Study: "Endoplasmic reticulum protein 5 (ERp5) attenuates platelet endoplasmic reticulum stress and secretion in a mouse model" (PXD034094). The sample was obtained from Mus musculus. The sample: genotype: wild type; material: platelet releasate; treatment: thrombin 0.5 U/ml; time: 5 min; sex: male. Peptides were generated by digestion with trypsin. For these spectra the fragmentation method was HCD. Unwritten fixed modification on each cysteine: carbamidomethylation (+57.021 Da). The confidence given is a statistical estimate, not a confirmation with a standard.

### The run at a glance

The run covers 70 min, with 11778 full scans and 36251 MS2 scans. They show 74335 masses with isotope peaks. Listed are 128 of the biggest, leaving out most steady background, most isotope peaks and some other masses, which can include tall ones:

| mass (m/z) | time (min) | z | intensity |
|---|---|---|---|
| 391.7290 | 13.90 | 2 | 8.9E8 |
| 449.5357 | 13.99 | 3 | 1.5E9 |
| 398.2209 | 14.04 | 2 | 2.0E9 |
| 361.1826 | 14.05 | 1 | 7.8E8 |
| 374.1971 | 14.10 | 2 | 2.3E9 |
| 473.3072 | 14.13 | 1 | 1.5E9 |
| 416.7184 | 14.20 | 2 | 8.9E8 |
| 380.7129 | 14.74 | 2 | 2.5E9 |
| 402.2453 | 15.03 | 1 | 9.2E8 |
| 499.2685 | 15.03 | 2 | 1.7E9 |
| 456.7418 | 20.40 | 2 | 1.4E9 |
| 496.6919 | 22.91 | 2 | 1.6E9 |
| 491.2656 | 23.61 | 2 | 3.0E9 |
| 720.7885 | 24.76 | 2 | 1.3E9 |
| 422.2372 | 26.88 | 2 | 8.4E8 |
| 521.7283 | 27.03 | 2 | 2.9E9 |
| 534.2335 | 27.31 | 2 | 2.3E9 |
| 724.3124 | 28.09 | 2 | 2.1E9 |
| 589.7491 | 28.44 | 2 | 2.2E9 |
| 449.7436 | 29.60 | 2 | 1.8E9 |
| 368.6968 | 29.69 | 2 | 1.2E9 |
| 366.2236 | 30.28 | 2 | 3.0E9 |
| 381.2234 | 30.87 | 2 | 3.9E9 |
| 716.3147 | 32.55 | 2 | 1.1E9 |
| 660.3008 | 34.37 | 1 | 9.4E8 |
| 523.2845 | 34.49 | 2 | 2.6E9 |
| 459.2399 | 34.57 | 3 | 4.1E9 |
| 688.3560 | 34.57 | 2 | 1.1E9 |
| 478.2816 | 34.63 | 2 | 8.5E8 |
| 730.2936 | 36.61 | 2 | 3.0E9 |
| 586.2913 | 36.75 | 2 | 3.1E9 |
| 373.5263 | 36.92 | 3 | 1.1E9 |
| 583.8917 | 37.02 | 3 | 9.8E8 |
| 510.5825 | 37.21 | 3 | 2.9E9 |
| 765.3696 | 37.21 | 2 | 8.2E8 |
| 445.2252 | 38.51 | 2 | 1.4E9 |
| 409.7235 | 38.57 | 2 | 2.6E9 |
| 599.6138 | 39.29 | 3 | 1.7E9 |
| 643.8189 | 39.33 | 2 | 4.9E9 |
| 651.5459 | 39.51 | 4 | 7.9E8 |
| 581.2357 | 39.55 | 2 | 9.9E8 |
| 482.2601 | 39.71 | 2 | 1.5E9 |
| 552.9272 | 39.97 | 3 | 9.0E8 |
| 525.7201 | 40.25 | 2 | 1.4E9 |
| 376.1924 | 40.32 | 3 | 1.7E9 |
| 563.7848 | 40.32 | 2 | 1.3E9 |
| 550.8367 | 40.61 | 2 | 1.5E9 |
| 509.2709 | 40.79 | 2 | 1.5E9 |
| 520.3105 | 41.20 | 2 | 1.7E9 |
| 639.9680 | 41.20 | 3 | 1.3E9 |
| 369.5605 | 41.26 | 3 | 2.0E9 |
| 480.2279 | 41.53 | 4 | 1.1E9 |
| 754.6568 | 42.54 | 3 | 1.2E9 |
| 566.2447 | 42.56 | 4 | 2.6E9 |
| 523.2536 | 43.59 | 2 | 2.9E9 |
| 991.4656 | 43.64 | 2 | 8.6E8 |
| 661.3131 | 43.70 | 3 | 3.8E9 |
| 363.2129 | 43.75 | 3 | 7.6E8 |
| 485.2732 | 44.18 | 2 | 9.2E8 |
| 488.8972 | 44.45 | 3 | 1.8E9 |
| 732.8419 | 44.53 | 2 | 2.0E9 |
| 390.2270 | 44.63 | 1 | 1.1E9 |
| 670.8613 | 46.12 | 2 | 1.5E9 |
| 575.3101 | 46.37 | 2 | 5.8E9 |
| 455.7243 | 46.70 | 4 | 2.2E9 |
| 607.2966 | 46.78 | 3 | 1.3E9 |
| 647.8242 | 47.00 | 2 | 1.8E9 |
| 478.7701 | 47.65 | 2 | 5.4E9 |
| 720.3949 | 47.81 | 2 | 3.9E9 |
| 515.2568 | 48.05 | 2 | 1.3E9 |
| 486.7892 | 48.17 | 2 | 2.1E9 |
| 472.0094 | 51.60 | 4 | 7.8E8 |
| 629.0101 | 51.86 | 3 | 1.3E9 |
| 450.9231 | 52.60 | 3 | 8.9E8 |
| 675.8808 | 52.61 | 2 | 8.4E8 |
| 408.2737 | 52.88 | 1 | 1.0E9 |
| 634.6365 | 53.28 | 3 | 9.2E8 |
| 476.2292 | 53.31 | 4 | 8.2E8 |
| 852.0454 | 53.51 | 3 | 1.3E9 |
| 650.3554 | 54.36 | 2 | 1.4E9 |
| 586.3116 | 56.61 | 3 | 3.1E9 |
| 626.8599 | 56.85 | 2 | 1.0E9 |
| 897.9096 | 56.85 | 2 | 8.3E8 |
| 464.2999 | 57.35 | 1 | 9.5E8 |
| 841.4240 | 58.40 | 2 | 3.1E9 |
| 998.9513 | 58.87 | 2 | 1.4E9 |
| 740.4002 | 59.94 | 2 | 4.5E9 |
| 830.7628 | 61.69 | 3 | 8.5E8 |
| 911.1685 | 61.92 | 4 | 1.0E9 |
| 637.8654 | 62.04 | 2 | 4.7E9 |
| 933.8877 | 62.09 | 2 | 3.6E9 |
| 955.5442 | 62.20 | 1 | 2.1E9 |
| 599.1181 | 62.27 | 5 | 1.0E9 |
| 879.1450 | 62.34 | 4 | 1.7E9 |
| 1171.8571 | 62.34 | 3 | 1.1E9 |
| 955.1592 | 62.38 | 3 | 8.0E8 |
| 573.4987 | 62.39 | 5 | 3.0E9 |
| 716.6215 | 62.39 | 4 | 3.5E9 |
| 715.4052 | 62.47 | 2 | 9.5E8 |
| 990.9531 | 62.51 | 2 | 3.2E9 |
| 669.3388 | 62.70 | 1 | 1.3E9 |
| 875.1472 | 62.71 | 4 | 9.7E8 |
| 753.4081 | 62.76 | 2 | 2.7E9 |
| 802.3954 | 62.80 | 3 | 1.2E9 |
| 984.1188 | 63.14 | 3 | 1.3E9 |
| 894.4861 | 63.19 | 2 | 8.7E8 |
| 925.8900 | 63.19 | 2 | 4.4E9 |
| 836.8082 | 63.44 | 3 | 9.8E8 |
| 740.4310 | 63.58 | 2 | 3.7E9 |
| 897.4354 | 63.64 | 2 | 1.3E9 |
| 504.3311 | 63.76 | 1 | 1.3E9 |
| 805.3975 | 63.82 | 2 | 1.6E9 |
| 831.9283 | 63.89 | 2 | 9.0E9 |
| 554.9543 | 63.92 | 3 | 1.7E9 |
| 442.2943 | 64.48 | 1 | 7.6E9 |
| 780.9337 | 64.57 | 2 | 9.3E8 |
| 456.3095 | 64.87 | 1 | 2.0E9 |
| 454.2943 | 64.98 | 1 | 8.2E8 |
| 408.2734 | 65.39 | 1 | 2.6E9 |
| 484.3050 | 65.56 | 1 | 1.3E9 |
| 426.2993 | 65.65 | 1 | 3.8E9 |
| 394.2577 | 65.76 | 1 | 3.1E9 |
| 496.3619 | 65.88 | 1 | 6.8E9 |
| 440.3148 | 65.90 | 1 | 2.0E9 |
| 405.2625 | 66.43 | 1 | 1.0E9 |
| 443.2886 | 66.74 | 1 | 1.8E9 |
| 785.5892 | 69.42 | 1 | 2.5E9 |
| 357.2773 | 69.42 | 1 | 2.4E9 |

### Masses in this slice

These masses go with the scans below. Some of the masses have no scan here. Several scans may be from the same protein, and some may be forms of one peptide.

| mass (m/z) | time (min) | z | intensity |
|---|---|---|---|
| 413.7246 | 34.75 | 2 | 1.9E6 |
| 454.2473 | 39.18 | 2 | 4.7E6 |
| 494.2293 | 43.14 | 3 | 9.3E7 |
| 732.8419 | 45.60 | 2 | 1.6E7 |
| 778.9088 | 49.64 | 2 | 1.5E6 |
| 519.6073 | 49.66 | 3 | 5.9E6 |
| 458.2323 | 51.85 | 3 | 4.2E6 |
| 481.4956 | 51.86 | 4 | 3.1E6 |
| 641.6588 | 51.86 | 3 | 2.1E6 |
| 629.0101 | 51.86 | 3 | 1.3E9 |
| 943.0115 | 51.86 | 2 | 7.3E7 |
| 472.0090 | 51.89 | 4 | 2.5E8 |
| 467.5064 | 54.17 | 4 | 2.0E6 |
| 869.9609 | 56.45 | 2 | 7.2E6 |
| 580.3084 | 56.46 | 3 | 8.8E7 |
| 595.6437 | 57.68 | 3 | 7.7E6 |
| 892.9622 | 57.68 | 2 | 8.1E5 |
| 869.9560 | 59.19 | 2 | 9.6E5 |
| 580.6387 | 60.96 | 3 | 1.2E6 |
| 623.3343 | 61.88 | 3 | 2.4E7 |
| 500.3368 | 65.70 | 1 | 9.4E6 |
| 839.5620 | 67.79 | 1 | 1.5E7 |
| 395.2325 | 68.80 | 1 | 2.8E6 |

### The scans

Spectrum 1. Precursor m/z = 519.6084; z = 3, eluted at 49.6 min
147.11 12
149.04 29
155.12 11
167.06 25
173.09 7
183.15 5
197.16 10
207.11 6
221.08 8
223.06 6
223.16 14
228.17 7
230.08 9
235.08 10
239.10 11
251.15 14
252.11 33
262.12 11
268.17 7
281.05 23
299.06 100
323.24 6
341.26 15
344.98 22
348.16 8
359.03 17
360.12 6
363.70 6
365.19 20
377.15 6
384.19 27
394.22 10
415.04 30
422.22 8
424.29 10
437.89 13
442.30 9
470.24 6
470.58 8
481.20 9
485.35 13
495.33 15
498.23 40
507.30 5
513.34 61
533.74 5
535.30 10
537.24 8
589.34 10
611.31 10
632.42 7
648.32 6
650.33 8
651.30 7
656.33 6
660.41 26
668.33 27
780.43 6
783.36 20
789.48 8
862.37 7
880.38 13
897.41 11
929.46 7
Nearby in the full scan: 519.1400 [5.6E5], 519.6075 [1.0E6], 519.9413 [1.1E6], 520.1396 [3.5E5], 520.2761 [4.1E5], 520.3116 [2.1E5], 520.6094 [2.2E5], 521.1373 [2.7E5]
Explained peaks: y3 +HLD (384.19), y4 +N (498.23), y5 +L (611.31), y6 +G (668.33), y7 +D (783.36), y8 +N (897.41), b2 +KV (228.17), b3 +I (341.26), b4 +T (442.30), b5 +A (513.34), b6 +F (660.41), y4-NH3 (481.20), y6-H2O (650.33), y6-NH3 (651.30), y8-NH3 (880.38), y12-H2O++ (656.33), b3-H2O (323.24), b4-H2O (424.29), b5-H2O (495.33), a5 (485.35), internal LNH (365.19), internal FND (377.15), internal GLNH (422.22)
What it could be: {"KVITAFNDGLNHLD": "99%"}

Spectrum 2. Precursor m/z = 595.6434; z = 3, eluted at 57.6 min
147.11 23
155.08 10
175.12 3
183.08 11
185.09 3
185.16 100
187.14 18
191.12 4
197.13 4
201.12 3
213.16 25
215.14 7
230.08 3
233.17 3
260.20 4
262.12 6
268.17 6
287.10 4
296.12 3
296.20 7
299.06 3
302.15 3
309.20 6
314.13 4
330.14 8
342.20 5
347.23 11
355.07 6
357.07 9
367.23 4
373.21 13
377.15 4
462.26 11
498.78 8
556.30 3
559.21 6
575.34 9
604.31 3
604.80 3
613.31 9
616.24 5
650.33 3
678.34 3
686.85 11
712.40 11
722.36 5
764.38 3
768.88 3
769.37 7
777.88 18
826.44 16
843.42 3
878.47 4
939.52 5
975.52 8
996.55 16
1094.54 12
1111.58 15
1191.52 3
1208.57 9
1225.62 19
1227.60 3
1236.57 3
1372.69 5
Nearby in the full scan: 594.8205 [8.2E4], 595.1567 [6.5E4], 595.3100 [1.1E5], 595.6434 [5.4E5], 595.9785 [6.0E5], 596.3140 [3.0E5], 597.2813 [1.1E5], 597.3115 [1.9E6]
Explained peaks: y1 +K (147.11), y2 +L (260.20), y3 +S (347.23), y4 +D (462.26), y5 +L (575.34), y6 +H (712.40), y7 +N (826.44), y8 +L (939.52), y9 +G (996.55), y9++ (498.78), y10 +D (1111.58), y10++ (556.30), y11 +N (1225.62), y11++ (613.31), y12 +F (1372.69), y12++ (686.85), y13++ +A (722.36), y15++ +IT[Formyl] (843.42), b2 +VI (213.16), b3 +T[Formyl] (342.20), y10-NH3 (1094.54), y11-NH3 (1208.57), y11-H2O++ (604.31), y11-NH3++ (604.80), y12-NH3++ (678.34), y14-H2O++ (777.88), a2 (185.16), internal SL (201.12), internal ND (230.08), internal FN (262.12), internal NDG (287.10), internal FND (377.15)
What it could be: {"VIT[Formyl]AFNDGLNHLDSLK": "85%"}

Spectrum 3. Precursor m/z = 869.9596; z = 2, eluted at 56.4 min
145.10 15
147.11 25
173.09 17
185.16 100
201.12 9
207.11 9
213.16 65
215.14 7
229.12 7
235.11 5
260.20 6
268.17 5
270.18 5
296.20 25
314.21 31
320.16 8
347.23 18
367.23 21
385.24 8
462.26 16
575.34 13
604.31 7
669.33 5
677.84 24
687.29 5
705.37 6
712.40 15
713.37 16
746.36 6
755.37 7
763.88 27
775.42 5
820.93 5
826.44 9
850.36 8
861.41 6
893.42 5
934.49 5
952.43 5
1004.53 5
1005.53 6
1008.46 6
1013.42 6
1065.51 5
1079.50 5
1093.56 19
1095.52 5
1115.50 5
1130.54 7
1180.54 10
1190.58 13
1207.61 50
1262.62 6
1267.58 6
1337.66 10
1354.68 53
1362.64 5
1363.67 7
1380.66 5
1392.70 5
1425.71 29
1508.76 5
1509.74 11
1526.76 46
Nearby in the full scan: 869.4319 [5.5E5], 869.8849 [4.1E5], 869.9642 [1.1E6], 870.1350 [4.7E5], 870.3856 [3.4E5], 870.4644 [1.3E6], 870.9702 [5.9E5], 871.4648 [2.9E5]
Relative to scan 2, this peptide measures about 46.00 Da lighter. Recurring here: that scan's b2, y1, y2, y3, y4, y5, y6 and y7.
Explained peaks: y1 +K (147.11), y2 +L (260.20), y3 +S (347.23), y4 +D (462.26), y5 +L (575.34), y6 +H (712.40), y7 +N (826.44), y10 +D[Dehydrated]GL (1093.56), y11 +N (1207.61), y11++ (604.31), y12 +F (1354.68), y12++ (677.84), y13 +A (1425.71), y13++ (713.37), y14 +T (1526.76), y14++ (763.88), b2 +VI (213.16), b3 +T (314.21), b4 +A (385.24), b13 (1392.70), y11-NH3 (1190.58), y12-NH3 (1337.66), y12-NH3++ (669.33), y14-H2O (1508.76), y14-NH3 (1509.74), y14-NH3++ (755.37), b3-H2O (296.20), b4-H2O (367.23), a2 (185.16), internal TA-CO (145.10), internal TA (173.09), internal SL (201.12), internal IT (215.14), internal LD (229.12), internal TAF (320.16)
What it could be: {"VITAFND[Dehydrated]GLNHLDSLK": "85%"}

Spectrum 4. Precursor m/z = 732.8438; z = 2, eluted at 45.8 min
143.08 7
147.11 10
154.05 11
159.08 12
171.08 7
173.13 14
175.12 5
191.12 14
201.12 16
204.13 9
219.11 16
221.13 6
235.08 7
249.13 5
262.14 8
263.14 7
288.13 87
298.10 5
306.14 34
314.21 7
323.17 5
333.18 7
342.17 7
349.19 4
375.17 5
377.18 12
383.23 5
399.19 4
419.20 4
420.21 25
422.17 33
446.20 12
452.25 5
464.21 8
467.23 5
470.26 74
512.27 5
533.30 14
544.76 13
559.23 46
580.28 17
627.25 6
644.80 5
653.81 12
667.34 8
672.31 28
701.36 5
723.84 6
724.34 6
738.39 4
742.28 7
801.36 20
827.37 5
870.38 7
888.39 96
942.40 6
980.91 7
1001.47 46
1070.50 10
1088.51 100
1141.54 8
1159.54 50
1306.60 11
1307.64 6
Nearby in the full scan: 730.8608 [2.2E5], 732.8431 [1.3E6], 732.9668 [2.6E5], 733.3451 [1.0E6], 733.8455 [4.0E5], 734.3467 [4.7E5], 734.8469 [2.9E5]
Explained peaks: y1 +K (147.11), y2 +D (262.14), y3 +C (422.17), y4 +H (559.23), y5 +L (672.31), y6 +E (801.36), y7 +S (888.39), y8 +L (1001.47), y9 +S (1088.51), y9++ (544.76), y10 +A (1159.54), y10++ (580.28), y11 +F (1306.60), y11++ (653.81), b2 +GT (159.08), b3 +F (306.14), b4 +A (377.18), b5 +S (464.21), y7-H2O (870.38), y9-H2O (1070.50), y10-H2O (1141.54), y11-H2O++ (644.80), b3-H2O (288.13), b5-H2O (446.20), a4 (349.19), precursor-H2O++ (723.84), internal SL-CO (173.13), internal FA-CO (191.12), internal SL (201.12), internal FA (219.11), internal TF-CO (221.13), internal TF (249.13), internal HC (298.10), precursor-H2O++ M+1 (724.34)
What it could be: {"GTFASLSELHCDK": "99%"}

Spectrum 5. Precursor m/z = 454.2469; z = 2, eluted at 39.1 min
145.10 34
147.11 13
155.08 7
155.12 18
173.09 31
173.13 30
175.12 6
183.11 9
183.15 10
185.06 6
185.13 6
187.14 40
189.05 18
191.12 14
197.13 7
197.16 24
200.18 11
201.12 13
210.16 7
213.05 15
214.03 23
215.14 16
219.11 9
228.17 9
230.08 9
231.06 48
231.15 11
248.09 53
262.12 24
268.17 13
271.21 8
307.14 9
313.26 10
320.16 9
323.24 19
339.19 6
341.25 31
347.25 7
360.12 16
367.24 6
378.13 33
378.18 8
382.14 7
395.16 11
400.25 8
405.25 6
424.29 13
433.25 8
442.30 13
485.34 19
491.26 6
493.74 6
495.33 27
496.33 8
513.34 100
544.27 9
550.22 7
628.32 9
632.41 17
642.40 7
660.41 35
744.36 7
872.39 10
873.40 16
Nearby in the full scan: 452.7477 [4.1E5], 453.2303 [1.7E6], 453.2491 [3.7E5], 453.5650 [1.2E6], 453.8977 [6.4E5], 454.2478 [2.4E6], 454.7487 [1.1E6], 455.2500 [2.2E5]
Relative to scan 1, this peptide measures about 649.32 Da lighter. Shared peaks include that scan's b2, b3, b4, b5 and b6. Moved by the same mass: that scan's y8 to 248.09 (y2 here).
Explained peaks: y2 +ND (248.09), y3 +F (395.16), b2 +KV (228.17), b3 +I (341.25), b4 +T (442.30), b5 +A (513.34), b6 +F (660.41), y2-H2O (230.08), y2-NH3 (231.06), y3-NH3 (378.13), y5-NH3 (550.22), b2-H2O (210.16), b3-H2O (323.24), b4-H2O (424.29), b5-H2O (495.33), b6-H2O (642.40), a2 (200.18), a3 (313.26), a5 (485.34), a6 (632.41), internal TA-CO (145.10), internal TA-H2O (155.08), internal TA (173.09), internal IT-CO (187.14), internal AF-CO (191.12), internal IT-H2O (197.13), internal IT (215.14), internal AF (219.11), internal FN (262.12), internal TAF (320.16), internal ITAF (433.25)
What it could be: {"KVITAFND": "98%"}

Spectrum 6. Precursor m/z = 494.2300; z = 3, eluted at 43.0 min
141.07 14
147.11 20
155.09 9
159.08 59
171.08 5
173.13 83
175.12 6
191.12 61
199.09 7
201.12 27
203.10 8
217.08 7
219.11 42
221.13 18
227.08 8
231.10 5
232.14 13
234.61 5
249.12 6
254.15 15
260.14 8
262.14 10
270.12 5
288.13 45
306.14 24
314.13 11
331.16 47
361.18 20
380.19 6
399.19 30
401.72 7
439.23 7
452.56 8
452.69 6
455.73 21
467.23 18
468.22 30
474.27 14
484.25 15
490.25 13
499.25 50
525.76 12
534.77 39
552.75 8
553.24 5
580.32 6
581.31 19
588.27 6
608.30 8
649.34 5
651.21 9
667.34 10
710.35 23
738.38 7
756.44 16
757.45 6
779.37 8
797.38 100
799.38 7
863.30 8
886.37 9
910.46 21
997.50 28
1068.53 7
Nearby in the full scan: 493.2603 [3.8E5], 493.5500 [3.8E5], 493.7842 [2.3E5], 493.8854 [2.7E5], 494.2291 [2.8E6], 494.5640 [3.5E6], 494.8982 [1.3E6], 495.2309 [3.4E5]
Compared with scan 4, this peptide measures about 16.00 Da heavier. Shared peaks include scan 4's b2, b3, y1 and y2. Moved by the same mass, divided by the ion's charge: that scan's y9++ to 552.75, y10++ to 588.27.
Explained peaks: y1 +K (147.11), y2 +D (262.14), y7++ (452.69), y9++ +SL (552.75), y10++ +A (588.27), b2 +GT (159.08), b3 +F (306.14), y7-H2O (886.37), b2-H2O (141.07), b3-H2O (288.13)
What it could be: {"GTFASLSELH[Oxidation]CDK": "60%"}

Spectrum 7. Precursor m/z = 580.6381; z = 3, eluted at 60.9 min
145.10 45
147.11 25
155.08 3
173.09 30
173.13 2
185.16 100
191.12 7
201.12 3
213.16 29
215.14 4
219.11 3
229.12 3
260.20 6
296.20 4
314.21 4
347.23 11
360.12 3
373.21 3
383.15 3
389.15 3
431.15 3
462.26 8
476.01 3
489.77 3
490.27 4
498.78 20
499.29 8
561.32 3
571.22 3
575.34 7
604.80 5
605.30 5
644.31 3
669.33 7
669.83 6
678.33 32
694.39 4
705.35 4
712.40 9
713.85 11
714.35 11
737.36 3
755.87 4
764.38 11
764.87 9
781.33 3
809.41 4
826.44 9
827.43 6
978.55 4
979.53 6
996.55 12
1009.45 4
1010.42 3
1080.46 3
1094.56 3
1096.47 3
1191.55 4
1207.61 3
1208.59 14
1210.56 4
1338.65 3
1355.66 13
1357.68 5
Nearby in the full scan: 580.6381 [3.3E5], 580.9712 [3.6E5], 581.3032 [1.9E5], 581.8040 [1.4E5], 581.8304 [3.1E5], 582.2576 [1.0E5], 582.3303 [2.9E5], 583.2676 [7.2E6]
Explained peaks: none
What it could be: not identified

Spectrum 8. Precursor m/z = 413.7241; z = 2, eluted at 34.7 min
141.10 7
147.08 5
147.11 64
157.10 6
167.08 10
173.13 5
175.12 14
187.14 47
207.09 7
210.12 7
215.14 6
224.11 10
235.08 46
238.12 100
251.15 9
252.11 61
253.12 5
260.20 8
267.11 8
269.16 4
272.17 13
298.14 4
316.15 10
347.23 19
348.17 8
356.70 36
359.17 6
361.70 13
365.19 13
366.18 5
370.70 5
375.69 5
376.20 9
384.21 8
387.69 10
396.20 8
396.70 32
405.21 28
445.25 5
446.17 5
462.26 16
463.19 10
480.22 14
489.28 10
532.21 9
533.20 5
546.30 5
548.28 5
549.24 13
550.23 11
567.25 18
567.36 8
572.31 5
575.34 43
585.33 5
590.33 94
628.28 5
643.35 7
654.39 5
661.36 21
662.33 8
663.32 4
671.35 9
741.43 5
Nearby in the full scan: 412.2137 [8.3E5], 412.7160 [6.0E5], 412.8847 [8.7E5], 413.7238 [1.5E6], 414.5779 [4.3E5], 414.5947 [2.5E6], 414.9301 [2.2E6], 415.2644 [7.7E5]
Relative to scan 3, this peptide measures about 912.47 Da lighter. Recurring here: that scan's y1, y2, y3, y4 and y5. Shifted by that mass: scan 3's b13 to 480.22 (b4 here).
Explained peaks: y1 +K (147.11), y2 +L (260.20), y3 +S (347.23), y4 +D (462.26), y5 +L (575.34), y6++ +H (356.70), b2 +NH (252.11), b3 +L (365.19), b4 +D (480.22), b5 +S (567.25), b2-NH3 (235.08), b3-NH3 (348.17), b5-H2O (549.24), b5-NH3 (550.23), b6-H2O (662.33), a2 (224.11), precursor-NH3++ (405.21), internal HL (251.15), internal LDS-H2O (298.14), internal LDS (316.15), internal HLD (366.18)
What it could be: {"NHLDSLK": "99%"}

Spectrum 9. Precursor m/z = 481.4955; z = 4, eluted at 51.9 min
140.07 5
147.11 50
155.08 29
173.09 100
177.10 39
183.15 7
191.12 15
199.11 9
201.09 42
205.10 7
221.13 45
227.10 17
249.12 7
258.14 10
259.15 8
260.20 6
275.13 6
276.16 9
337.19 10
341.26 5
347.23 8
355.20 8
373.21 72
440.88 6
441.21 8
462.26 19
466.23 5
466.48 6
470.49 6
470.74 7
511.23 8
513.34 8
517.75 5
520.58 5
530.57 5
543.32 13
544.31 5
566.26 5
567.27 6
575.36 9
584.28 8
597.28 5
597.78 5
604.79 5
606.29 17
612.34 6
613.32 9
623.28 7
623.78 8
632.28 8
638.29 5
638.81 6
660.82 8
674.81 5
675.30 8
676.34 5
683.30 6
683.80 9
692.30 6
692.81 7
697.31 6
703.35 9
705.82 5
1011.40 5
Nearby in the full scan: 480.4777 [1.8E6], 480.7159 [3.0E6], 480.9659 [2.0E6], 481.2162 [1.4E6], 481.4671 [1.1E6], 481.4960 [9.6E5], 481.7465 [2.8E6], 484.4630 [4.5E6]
Relative to scan 8, this peptide measures about 1096.52 Da heavier. The peaks in common include scan 8's y1, y2, y3 and y4.
Explained peaks: y1 +K (147.11), y2 +L (260.20), y3 +S (347.23), y4 +D (462.26), y7+++ +NHL (276.16), y11++ (632.28), y12++ +F (705.82), b3 +KVI (341.26), b5 +TA (513.34), b11++ (606.29), b12++ +H (674.81), y10-H2O++ (566.26), y11-H2O++ (623.28), y11-NH3++ (623.78), y12-NH3++ (697.31), b11-H2O++ (597.28), b11-NH3++ (597.78)
What it could be: {"KVITAFNDGLNHLDSLK with a calcium ion in place of two protons (+37.947 Da); the site is not settled": "90%"}

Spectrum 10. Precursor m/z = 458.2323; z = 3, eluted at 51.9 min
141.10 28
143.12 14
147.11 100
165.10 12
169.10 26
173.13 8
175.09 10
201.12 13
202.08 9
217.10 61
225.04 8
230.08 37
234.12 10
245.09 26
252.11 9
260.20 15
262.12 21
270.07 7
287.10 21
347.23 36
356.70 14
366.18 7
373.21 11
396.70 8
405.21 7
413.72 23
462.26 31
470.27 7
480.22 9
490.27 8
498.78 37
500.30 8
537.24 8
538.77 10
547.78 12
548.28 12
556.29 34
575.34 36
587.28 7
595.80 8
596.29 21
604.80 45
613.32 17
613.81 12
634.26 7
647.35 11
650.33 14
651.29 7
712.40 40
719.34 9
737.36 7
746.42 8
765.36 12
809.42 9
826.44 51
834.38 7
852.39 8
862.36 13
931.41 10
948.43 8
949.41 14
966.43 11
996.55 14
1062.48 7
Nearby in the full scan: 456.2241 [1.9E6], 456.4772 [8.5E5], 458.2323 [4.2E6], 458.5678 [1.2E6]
Against scan 8, the neutral mass is about 546.24 Da heavier. Shared peaks include that scan's y1, y2, y3, y4, y5 and y6++.
Explained peaks: y1 +K (147.11), y2 +L (260.20), y3 +S (347.23), y4 +D (462.26), y5 +L (575.34), y6 +H (712.40), y6++ (356.70), y7 +N (826.44), y7++ (413.72), y8++ +L (470.27), y9 +G (996.55), y9++ (498.78), y10++ +D (556.29), y11++ +N (613.32), b2 +FN (262.12), y7-NH3 (809.42), y7-NH3++ (405.21), y10-NH3++ (547.78), b2-NH3 (245.09), a2 (234.12), internal SL-CO (173.13), internal SL (201.12), internal ND-CO (202.08), internal ND (230.08), internal NH (252.11), internal NDG (287.10), internal NHLD (480.22), y10-NH3++ M+1 (548.28)
What it could be: {"FNDGLNHLDSLK": "99%"}

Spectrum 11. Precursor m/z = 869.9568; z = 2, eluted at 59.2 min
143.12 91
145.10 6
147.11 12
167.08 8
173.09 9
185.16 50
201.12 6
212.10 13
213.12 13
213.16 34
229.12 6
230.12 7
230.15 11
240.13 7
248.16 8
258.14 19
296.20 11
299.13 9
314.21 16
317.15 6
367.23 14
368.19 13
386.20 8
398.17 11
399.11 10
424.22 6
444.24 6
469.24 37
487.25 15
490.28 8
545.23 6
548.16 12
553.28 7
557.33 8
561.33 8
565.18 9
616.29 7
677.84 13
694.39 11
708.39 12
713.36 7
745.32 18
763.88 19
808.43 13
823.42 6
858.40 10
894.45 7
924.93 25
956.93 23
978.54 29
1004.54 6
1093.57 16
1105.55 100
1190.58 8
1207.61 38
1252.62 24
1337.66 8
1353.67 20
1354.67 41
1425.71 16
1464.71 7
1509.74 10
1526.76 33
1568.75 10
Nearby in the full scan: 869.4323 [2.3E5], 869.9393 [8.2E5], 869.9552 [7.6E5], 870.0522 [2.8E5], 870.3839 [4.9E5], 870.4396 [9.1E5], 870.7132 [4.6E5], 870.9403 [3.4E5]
Same precursor as scan 3, but 3 min later. A modification may sit on another residue here, which would move the fragments between the two sites. Shared peaks include scan 3's y10, y11, y12, y12++, y13, y13++, y14 and y14++.
Explained peaks: y1 +K (147.11), y4 +D[Dehydrated]SL (444.24), y5 +L (557.33), y6 +H (694.39), y7 +N (808.43), y9 +GL (978.54), y10 +D (1093.57), y11 +N (1207.61), y12 +F (1354.67), y12++ (677.84), y13 +A (1425.71), y13++ (713.36), y14 +T (1526.76), y14++ (763.88), b2 +VI (213.16), b3 +T (314.21), y11-NH3 (1190.58), y14-NH3 (1509.74), b3-H2O (296.20), b4-H2O (367.23), a2 (185.16)
What it could be: {"VITAFNDGLNHLD[Dehydrated]SLK": "50%", "VITAFNDGLNHLDS[Dehydrated]LK": "35%"}
The site of the modification is ambiguous.

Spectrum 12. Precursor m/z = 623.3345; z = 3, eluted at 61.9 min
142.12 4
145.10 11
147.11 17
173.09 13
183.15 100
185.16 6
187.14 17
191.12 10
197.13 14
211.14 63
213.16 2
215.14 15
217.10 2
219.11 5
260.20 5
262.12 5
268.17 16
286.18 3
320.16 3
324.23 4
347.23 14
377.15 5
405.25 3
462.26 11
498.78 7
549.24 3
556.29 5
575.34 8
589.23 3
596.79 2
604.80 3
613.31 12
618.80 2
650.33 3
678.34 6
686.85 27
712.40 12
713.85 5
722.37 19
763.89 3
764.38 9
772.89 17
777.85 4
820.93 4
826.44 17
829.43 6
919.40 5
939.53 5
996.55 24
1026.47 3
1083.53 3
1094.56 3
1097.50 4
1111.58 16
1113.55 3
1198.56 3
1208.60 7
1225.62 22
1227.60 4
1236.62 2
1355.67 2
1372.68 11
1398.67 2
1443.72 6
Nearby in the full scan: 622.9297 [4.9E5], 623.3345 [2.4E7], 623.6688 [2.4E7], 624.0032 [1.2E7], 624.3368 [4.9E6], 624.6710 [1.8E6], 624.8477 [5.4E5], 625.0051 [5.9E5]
Explained peaks: none
What it could be: no peptide assigned

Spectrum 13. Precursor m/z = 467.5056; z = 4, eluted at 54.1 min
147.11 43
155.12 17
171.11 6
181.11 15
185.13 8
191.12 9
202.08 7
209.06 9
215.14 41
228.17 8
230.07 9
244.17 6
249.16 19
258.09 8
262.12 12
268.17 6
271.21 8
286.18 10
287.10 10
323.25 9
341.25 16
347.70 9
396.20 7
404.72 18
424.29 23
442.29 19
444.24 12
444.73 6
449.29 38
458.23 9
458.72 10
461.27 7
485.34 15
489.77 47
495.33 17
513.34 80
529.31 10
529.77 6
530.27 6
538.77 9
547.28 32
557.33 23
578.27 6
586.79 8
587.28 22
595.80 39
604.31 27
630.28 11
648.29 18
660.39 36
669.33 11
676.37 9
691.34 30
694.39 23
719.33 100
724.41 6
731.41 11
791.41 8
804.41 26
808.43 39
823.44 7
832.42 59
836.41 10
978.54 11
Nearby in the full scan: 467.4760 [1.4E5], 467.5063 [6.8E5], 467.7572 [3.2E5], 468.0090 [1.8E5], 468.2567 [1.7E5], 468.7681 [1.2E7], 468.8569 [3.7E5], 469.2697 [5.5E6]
Relative to scan 3, this peptide measures about 128.09 Da heavier. Recurring here: scan 3's y1 and y11++. Moved by the same mass: that scan's b2 to 341.25 (b3 here), b4 to 513.34 (b5 here).
Explained peaks: y1 +K (147.11), y4 +D[Dehydrated]SL (444.24), y5 +L (557.33), y6 +H (694.39), y6++ (347.70), y7 +N (808.43), y7++ (404.72), y9 +GL (978.54), y9++ (489.77), y10++ +D (547.28), y11++ +N (604.31), b2 +KV (228.17), b3 +I (341.25), b5 +TA (513.34), b15++ (804.41), y6-H2O (676.37), y7-NH3 (791.41), y7-NH3++ (396.20), y10-NH3++ (538.77), y11-NH3++ (595.80), y12-NH3++ (669.33), b3-H2O (323.25), b4-H2O (424.29), b5-H2O (495.33), a5 (485.34), internal GL (171.11), internal IT (215.14), internal FN (262.12), internal ITA-H2O (268.17), internal ITA (286.18), internal NDG (287.10)
What it could be: {"KVITAFNDGLNHLD[Dehydrated]SLK": "50%", "KVITAFNDGLNHLDS[Dehydrated]LK": "40%"}
The site of the modification is ambiguous.

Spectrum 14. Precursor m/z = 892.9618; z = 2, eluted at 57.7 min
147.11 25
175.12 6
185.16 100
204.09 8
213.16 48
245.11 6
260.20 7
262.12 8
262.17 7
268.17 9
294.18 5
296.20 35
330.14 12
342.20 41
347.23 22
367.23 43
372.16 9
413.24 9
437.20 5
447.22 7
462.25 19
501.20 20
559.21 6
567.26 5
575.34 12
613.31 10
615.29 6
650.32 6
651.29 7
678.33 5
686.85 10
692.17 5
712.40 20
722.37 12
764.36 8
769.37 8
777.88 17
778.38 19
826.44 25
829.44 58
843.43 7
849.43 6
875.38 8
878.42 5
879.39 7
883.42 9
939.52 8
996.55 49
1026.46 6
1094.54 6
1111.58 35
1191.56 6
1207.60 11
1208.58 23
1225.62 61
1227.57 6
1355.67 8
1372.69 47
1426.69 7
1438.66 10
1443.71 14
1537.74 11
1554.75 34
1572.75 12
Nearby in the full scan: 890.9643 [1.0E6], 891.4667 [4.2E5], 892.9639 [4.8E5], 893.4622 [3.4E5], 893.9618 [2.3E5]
Same neutral mass as scan 2, in a different charge state and at about the same time. The peaks in common include that scan's y9, y10, y11, y11++, y12, y12++, y13++ and y15++.
Explained peaks: y1 +K (147.11), y2 +L (260.20), y3 +S (347.23), y4 +D (462.25), y5 +L (575.34), y6 +H (712.40), y7 +N (826.44), y8 +L (939.52), y9 +G (996.55), y10 +D (1111.58), y11 +N (1225.62), y11++ (613.31), y12 +F (1372.69), y12++ (686.85), y13 +A (1443.71), y13++ (722.37), y14 +T[Formyl] (1572.75), y15++ +I (843.43), b2 +VI (213.16), b3 +T[Formyl] (342.20), b4 +A (413.24), y10-NH3 (1094.54), y11-H2O (1207.60), y11-NH3 (1208.58), y12-NH3 (1355.67), y12-NH3++ (678.33), y13-NH3 (1426.69), y14-H2O (1554.75), y14-H2O++ (777.88), y14-NH3++ (778.38), a2 (185.16), internal FN (262.12)
What it could be: {"VIT[Formyl]AFNDGLNHLDSLK": "90%"}

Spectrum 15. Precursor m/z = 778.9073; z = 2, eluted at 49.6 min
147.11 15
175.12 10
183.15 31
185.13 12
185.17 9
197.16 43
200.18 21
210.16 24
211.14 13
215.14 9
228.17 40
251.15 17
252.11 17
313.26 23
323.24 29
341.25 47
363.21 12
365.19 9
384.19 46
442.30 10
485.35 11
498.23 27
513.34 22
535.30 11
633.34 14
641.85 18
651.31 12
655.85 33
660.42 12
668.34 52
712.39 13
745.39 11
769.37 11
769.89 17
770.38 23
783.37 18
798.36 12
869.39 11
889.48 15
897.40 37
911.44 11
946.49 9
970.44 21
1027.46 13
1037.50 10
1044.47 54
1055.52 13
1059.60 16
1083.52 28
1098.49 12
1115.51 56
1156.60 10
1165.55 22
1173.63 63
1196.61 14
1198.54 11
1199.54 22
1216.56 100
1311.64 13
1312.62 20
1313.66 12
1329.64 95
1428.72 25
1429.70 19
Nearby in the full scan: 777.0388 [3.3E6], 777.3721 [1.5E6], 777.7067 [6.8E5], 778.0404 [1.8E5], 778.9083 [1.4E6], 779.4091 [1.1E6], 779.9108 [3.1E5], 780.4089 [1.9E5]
The same neutral mass as scan 1, in a different charge state and at about the same time. The peaks in common include that scan's b4, b5, b6, y3, y4, y6, y7 and y8.
Explained peaks: y3 +HLD (384.19), y4 +N (498.23), y6 +GL (668.34), y7 +D (783.37), y8 +N (897.40), y9 +F (1044.47), y10 +A (1115.51), y11 +T (1216.56), y12 +I (1329.64), y13 +V (1428.72), b2 +KV (228.17), b3 +I (341.25), b4 +T (442.30), b5 +A (513.34), b6 +F (660.42), b8 +ND (889.48), b9 +G (946.49), b10 +L (1059.60), b11 +N (1173.63), b12++ +H (655.85), b13++ +L (712.39), y6-NH3 (651.31), y9-NH3 (1027.46), y10-NH3 (1098.49), y11-H2O (1198.54), y11-NH3 (1199.54), y12-H2O (1311.64), y12-NH3 (1312.62), b2-H2O (210.16), b2-NH3 (211.14), b3-H2O (323.24), b11-NH3 (1156.60), a2 (200.18), a3 (313.26), a5 (485.35), precursor-NH3++ (770.38), internal IT (215.14), internal HL (251.15), internal NH (252.11), internal LNH (365.19)
What it could be: {"KVITAFNDGLNHLD": "99%"}

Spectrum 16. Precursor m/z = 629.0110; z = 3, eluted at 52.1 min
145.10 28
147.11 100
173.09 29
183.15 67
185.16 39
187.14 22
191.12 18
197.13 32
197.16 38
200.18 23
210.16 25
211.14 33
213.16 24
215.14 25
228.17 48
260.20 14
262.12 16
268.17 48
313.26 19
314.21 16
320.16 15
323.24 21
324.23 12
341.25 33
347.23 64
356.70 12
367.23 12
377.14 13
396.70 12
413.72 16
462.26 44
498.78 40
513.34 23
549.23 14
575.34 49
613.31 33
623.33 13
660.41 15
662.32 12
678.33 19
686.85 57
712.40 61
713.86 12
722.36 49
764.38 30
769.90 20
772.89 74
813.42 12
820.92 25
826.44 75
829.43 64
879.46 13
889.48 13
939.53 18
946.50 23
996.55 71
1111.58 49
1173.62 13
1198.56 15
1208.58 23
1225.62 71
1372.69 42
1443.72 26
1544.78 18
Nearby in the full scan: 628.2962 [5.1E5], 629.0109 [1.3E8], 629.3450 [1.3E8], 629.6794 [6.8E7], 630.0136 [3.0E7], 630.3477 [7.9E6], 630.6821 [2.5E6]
Against scan 9, the neutral mass is about 37.94 Da lighter. Shared peaks include that scan's b3, b5, y1, y2, y3 and y4. Shifted by that mass, divided by the ion's charge: scan 9's y11++ to 613.31, y12++ to 686.85.
Explained peaks: y1 +K (147.11), y2 +L (260.20), y3 +S (347.23), y4 +D (462.26), y5 +L (575.34), y6 +H (712.40), y6++ (356.70), y7 +N (826.44), y7++ (413.72), y8 +L (939.53), y9 +G (996.55), y9++ (498.78), y10 +D (1111.58), y11 +N (1225.62), y11++ (613.31), y12 +F (1372.69), y12++ (686.85), y13 +A (1443.72), y13++ (722.36), y14 +T (1544.78), y14++ (772.89), y15++ +I (829.43), b2 +KV (228.17), b3 +I (341.25), b5 +TA (513.34), b6 +F (660.41), b8 +ND (889.48), b9 +G (946.50), b11 +LN (1173.62), b14++ +HLD (769.90), b15++ +S (813.42), y11-NH3 (1208.58), y12-NH3++ (678.33), y14-NH3++ (764.38), y15-NH3++ (820.92), b2-H2O (210.16), b2-NH3 (211.14), b3-H2O (323.24), b3-NH3 (324.23), a2 (200.18), a3 (313.26), precursor-NH3+++ (623.33), internal TA-CO (145.10), internal TA (173.09), internal VI-CO (185.16), internal IT-CO (187.14), internal IT-H2O (197.13), internal VI (213.16), internal IT (215.14), internal FN (262.12), internal VIT (314.21), internal TAF (320.16), internal FND (377.14)
What it could be: {"KVITAFNDGLNHLDSLK": "99%"}

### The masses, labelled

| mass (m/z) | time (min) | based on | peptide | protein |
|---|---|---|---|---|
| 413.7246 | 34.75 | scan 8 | NHLDSLK | Hbb-b1 (or a close relative) |
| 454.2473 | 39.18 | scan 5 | KVITAFND | Hbb-b1 (or a close relative) |
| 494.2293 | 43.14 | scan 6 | GTFASLSELH[Oxidation]CDK (uncertain) | Hbb-b1 (or a close relative), if the peptide is right |
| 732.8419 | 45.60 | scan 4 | GTFASLSELHCDK | Hbb-b1 (or a close relative) |
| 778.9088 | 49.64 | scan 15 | KVITAFNDGLNHLD | Hbb-b1 (or a close relative) |
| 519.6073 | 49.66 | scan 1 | KVITAFNDGLNHLD | Hbb-b1 (or a close relative) |
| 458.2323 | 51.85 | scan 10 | FNDGLNHLDSLK | Hbb-b1 (or a close relative) |
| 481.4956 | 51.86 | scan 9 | KVITAFNDGLNHLDSLK plus a calcium ion in place of two protons (+37.947 Da), site not determined | Hbb-b1 (or a close relative) |
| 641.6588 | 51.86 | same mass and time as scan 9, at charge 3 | KVITAFNDGLNHLDSLK with a calcium ion in place of two protons (+37.947 Da) (unlocalised) | Hbb-b1 (or a close relative) |
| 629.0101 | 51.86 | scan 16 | KVITAFNDGLNHLDSLK | Hbb-b1 (or a close relative) |
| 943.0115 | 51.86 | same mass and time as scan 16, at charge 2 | KVITAFNDGLNHLDSLK | Hbb-b1 (or a close relative) |
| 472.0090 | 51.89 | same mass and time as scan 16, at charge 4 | KVITAFNDGLNHLDSLK | Hbb-b1 (or a close relative) |
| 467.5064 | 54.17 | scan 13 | KVITAFNDGLNHLD[Dehydrated]SLK (site uncertain) | Hbb-b1 (or a close relative) |
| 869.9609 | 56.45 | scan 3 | VITAFND[Dehydrated]GLNHLDSLK | Hbb-b1 (or a close relative) |
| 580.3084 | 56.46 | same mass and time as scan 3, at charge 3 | VITAFND[Dehydrated]GLNHLDSLK | Hbb-b1 (or a close relative) |
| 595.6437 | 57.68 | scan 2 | VIT[Formyl]AFNDGLNHLDSLK | Hbb-b1 (or a close relative) |
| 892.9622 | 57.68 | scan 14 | VIT[Formyl]AFNDGLNHLDSLK | Hbb-b1 (or a close relative) |
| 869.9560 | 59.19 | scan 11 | VITAFNDGLNHLD[Dehydrated]SLK (site uncertain) | Hbb-b1 (or a close relative) |
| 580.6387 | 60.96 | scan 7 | no label | - |
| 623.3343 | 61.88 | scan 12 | no label | - |
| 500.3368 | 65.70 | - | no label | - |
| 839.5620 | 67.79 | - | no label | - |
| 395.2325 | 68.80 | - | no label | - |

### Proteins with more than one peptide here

- Scans 1, 2, 3, 4, 5, 8, 9, 10, 11, 13, 14, 15 and 16: 7 peptides of Hemoglobin subunit beta-1 (Hbb-b1, P02088). These scans cover residues 67-96 of its 147 residues. 1 of the peptides could also come from a close relative. Scan 6 may belong here too.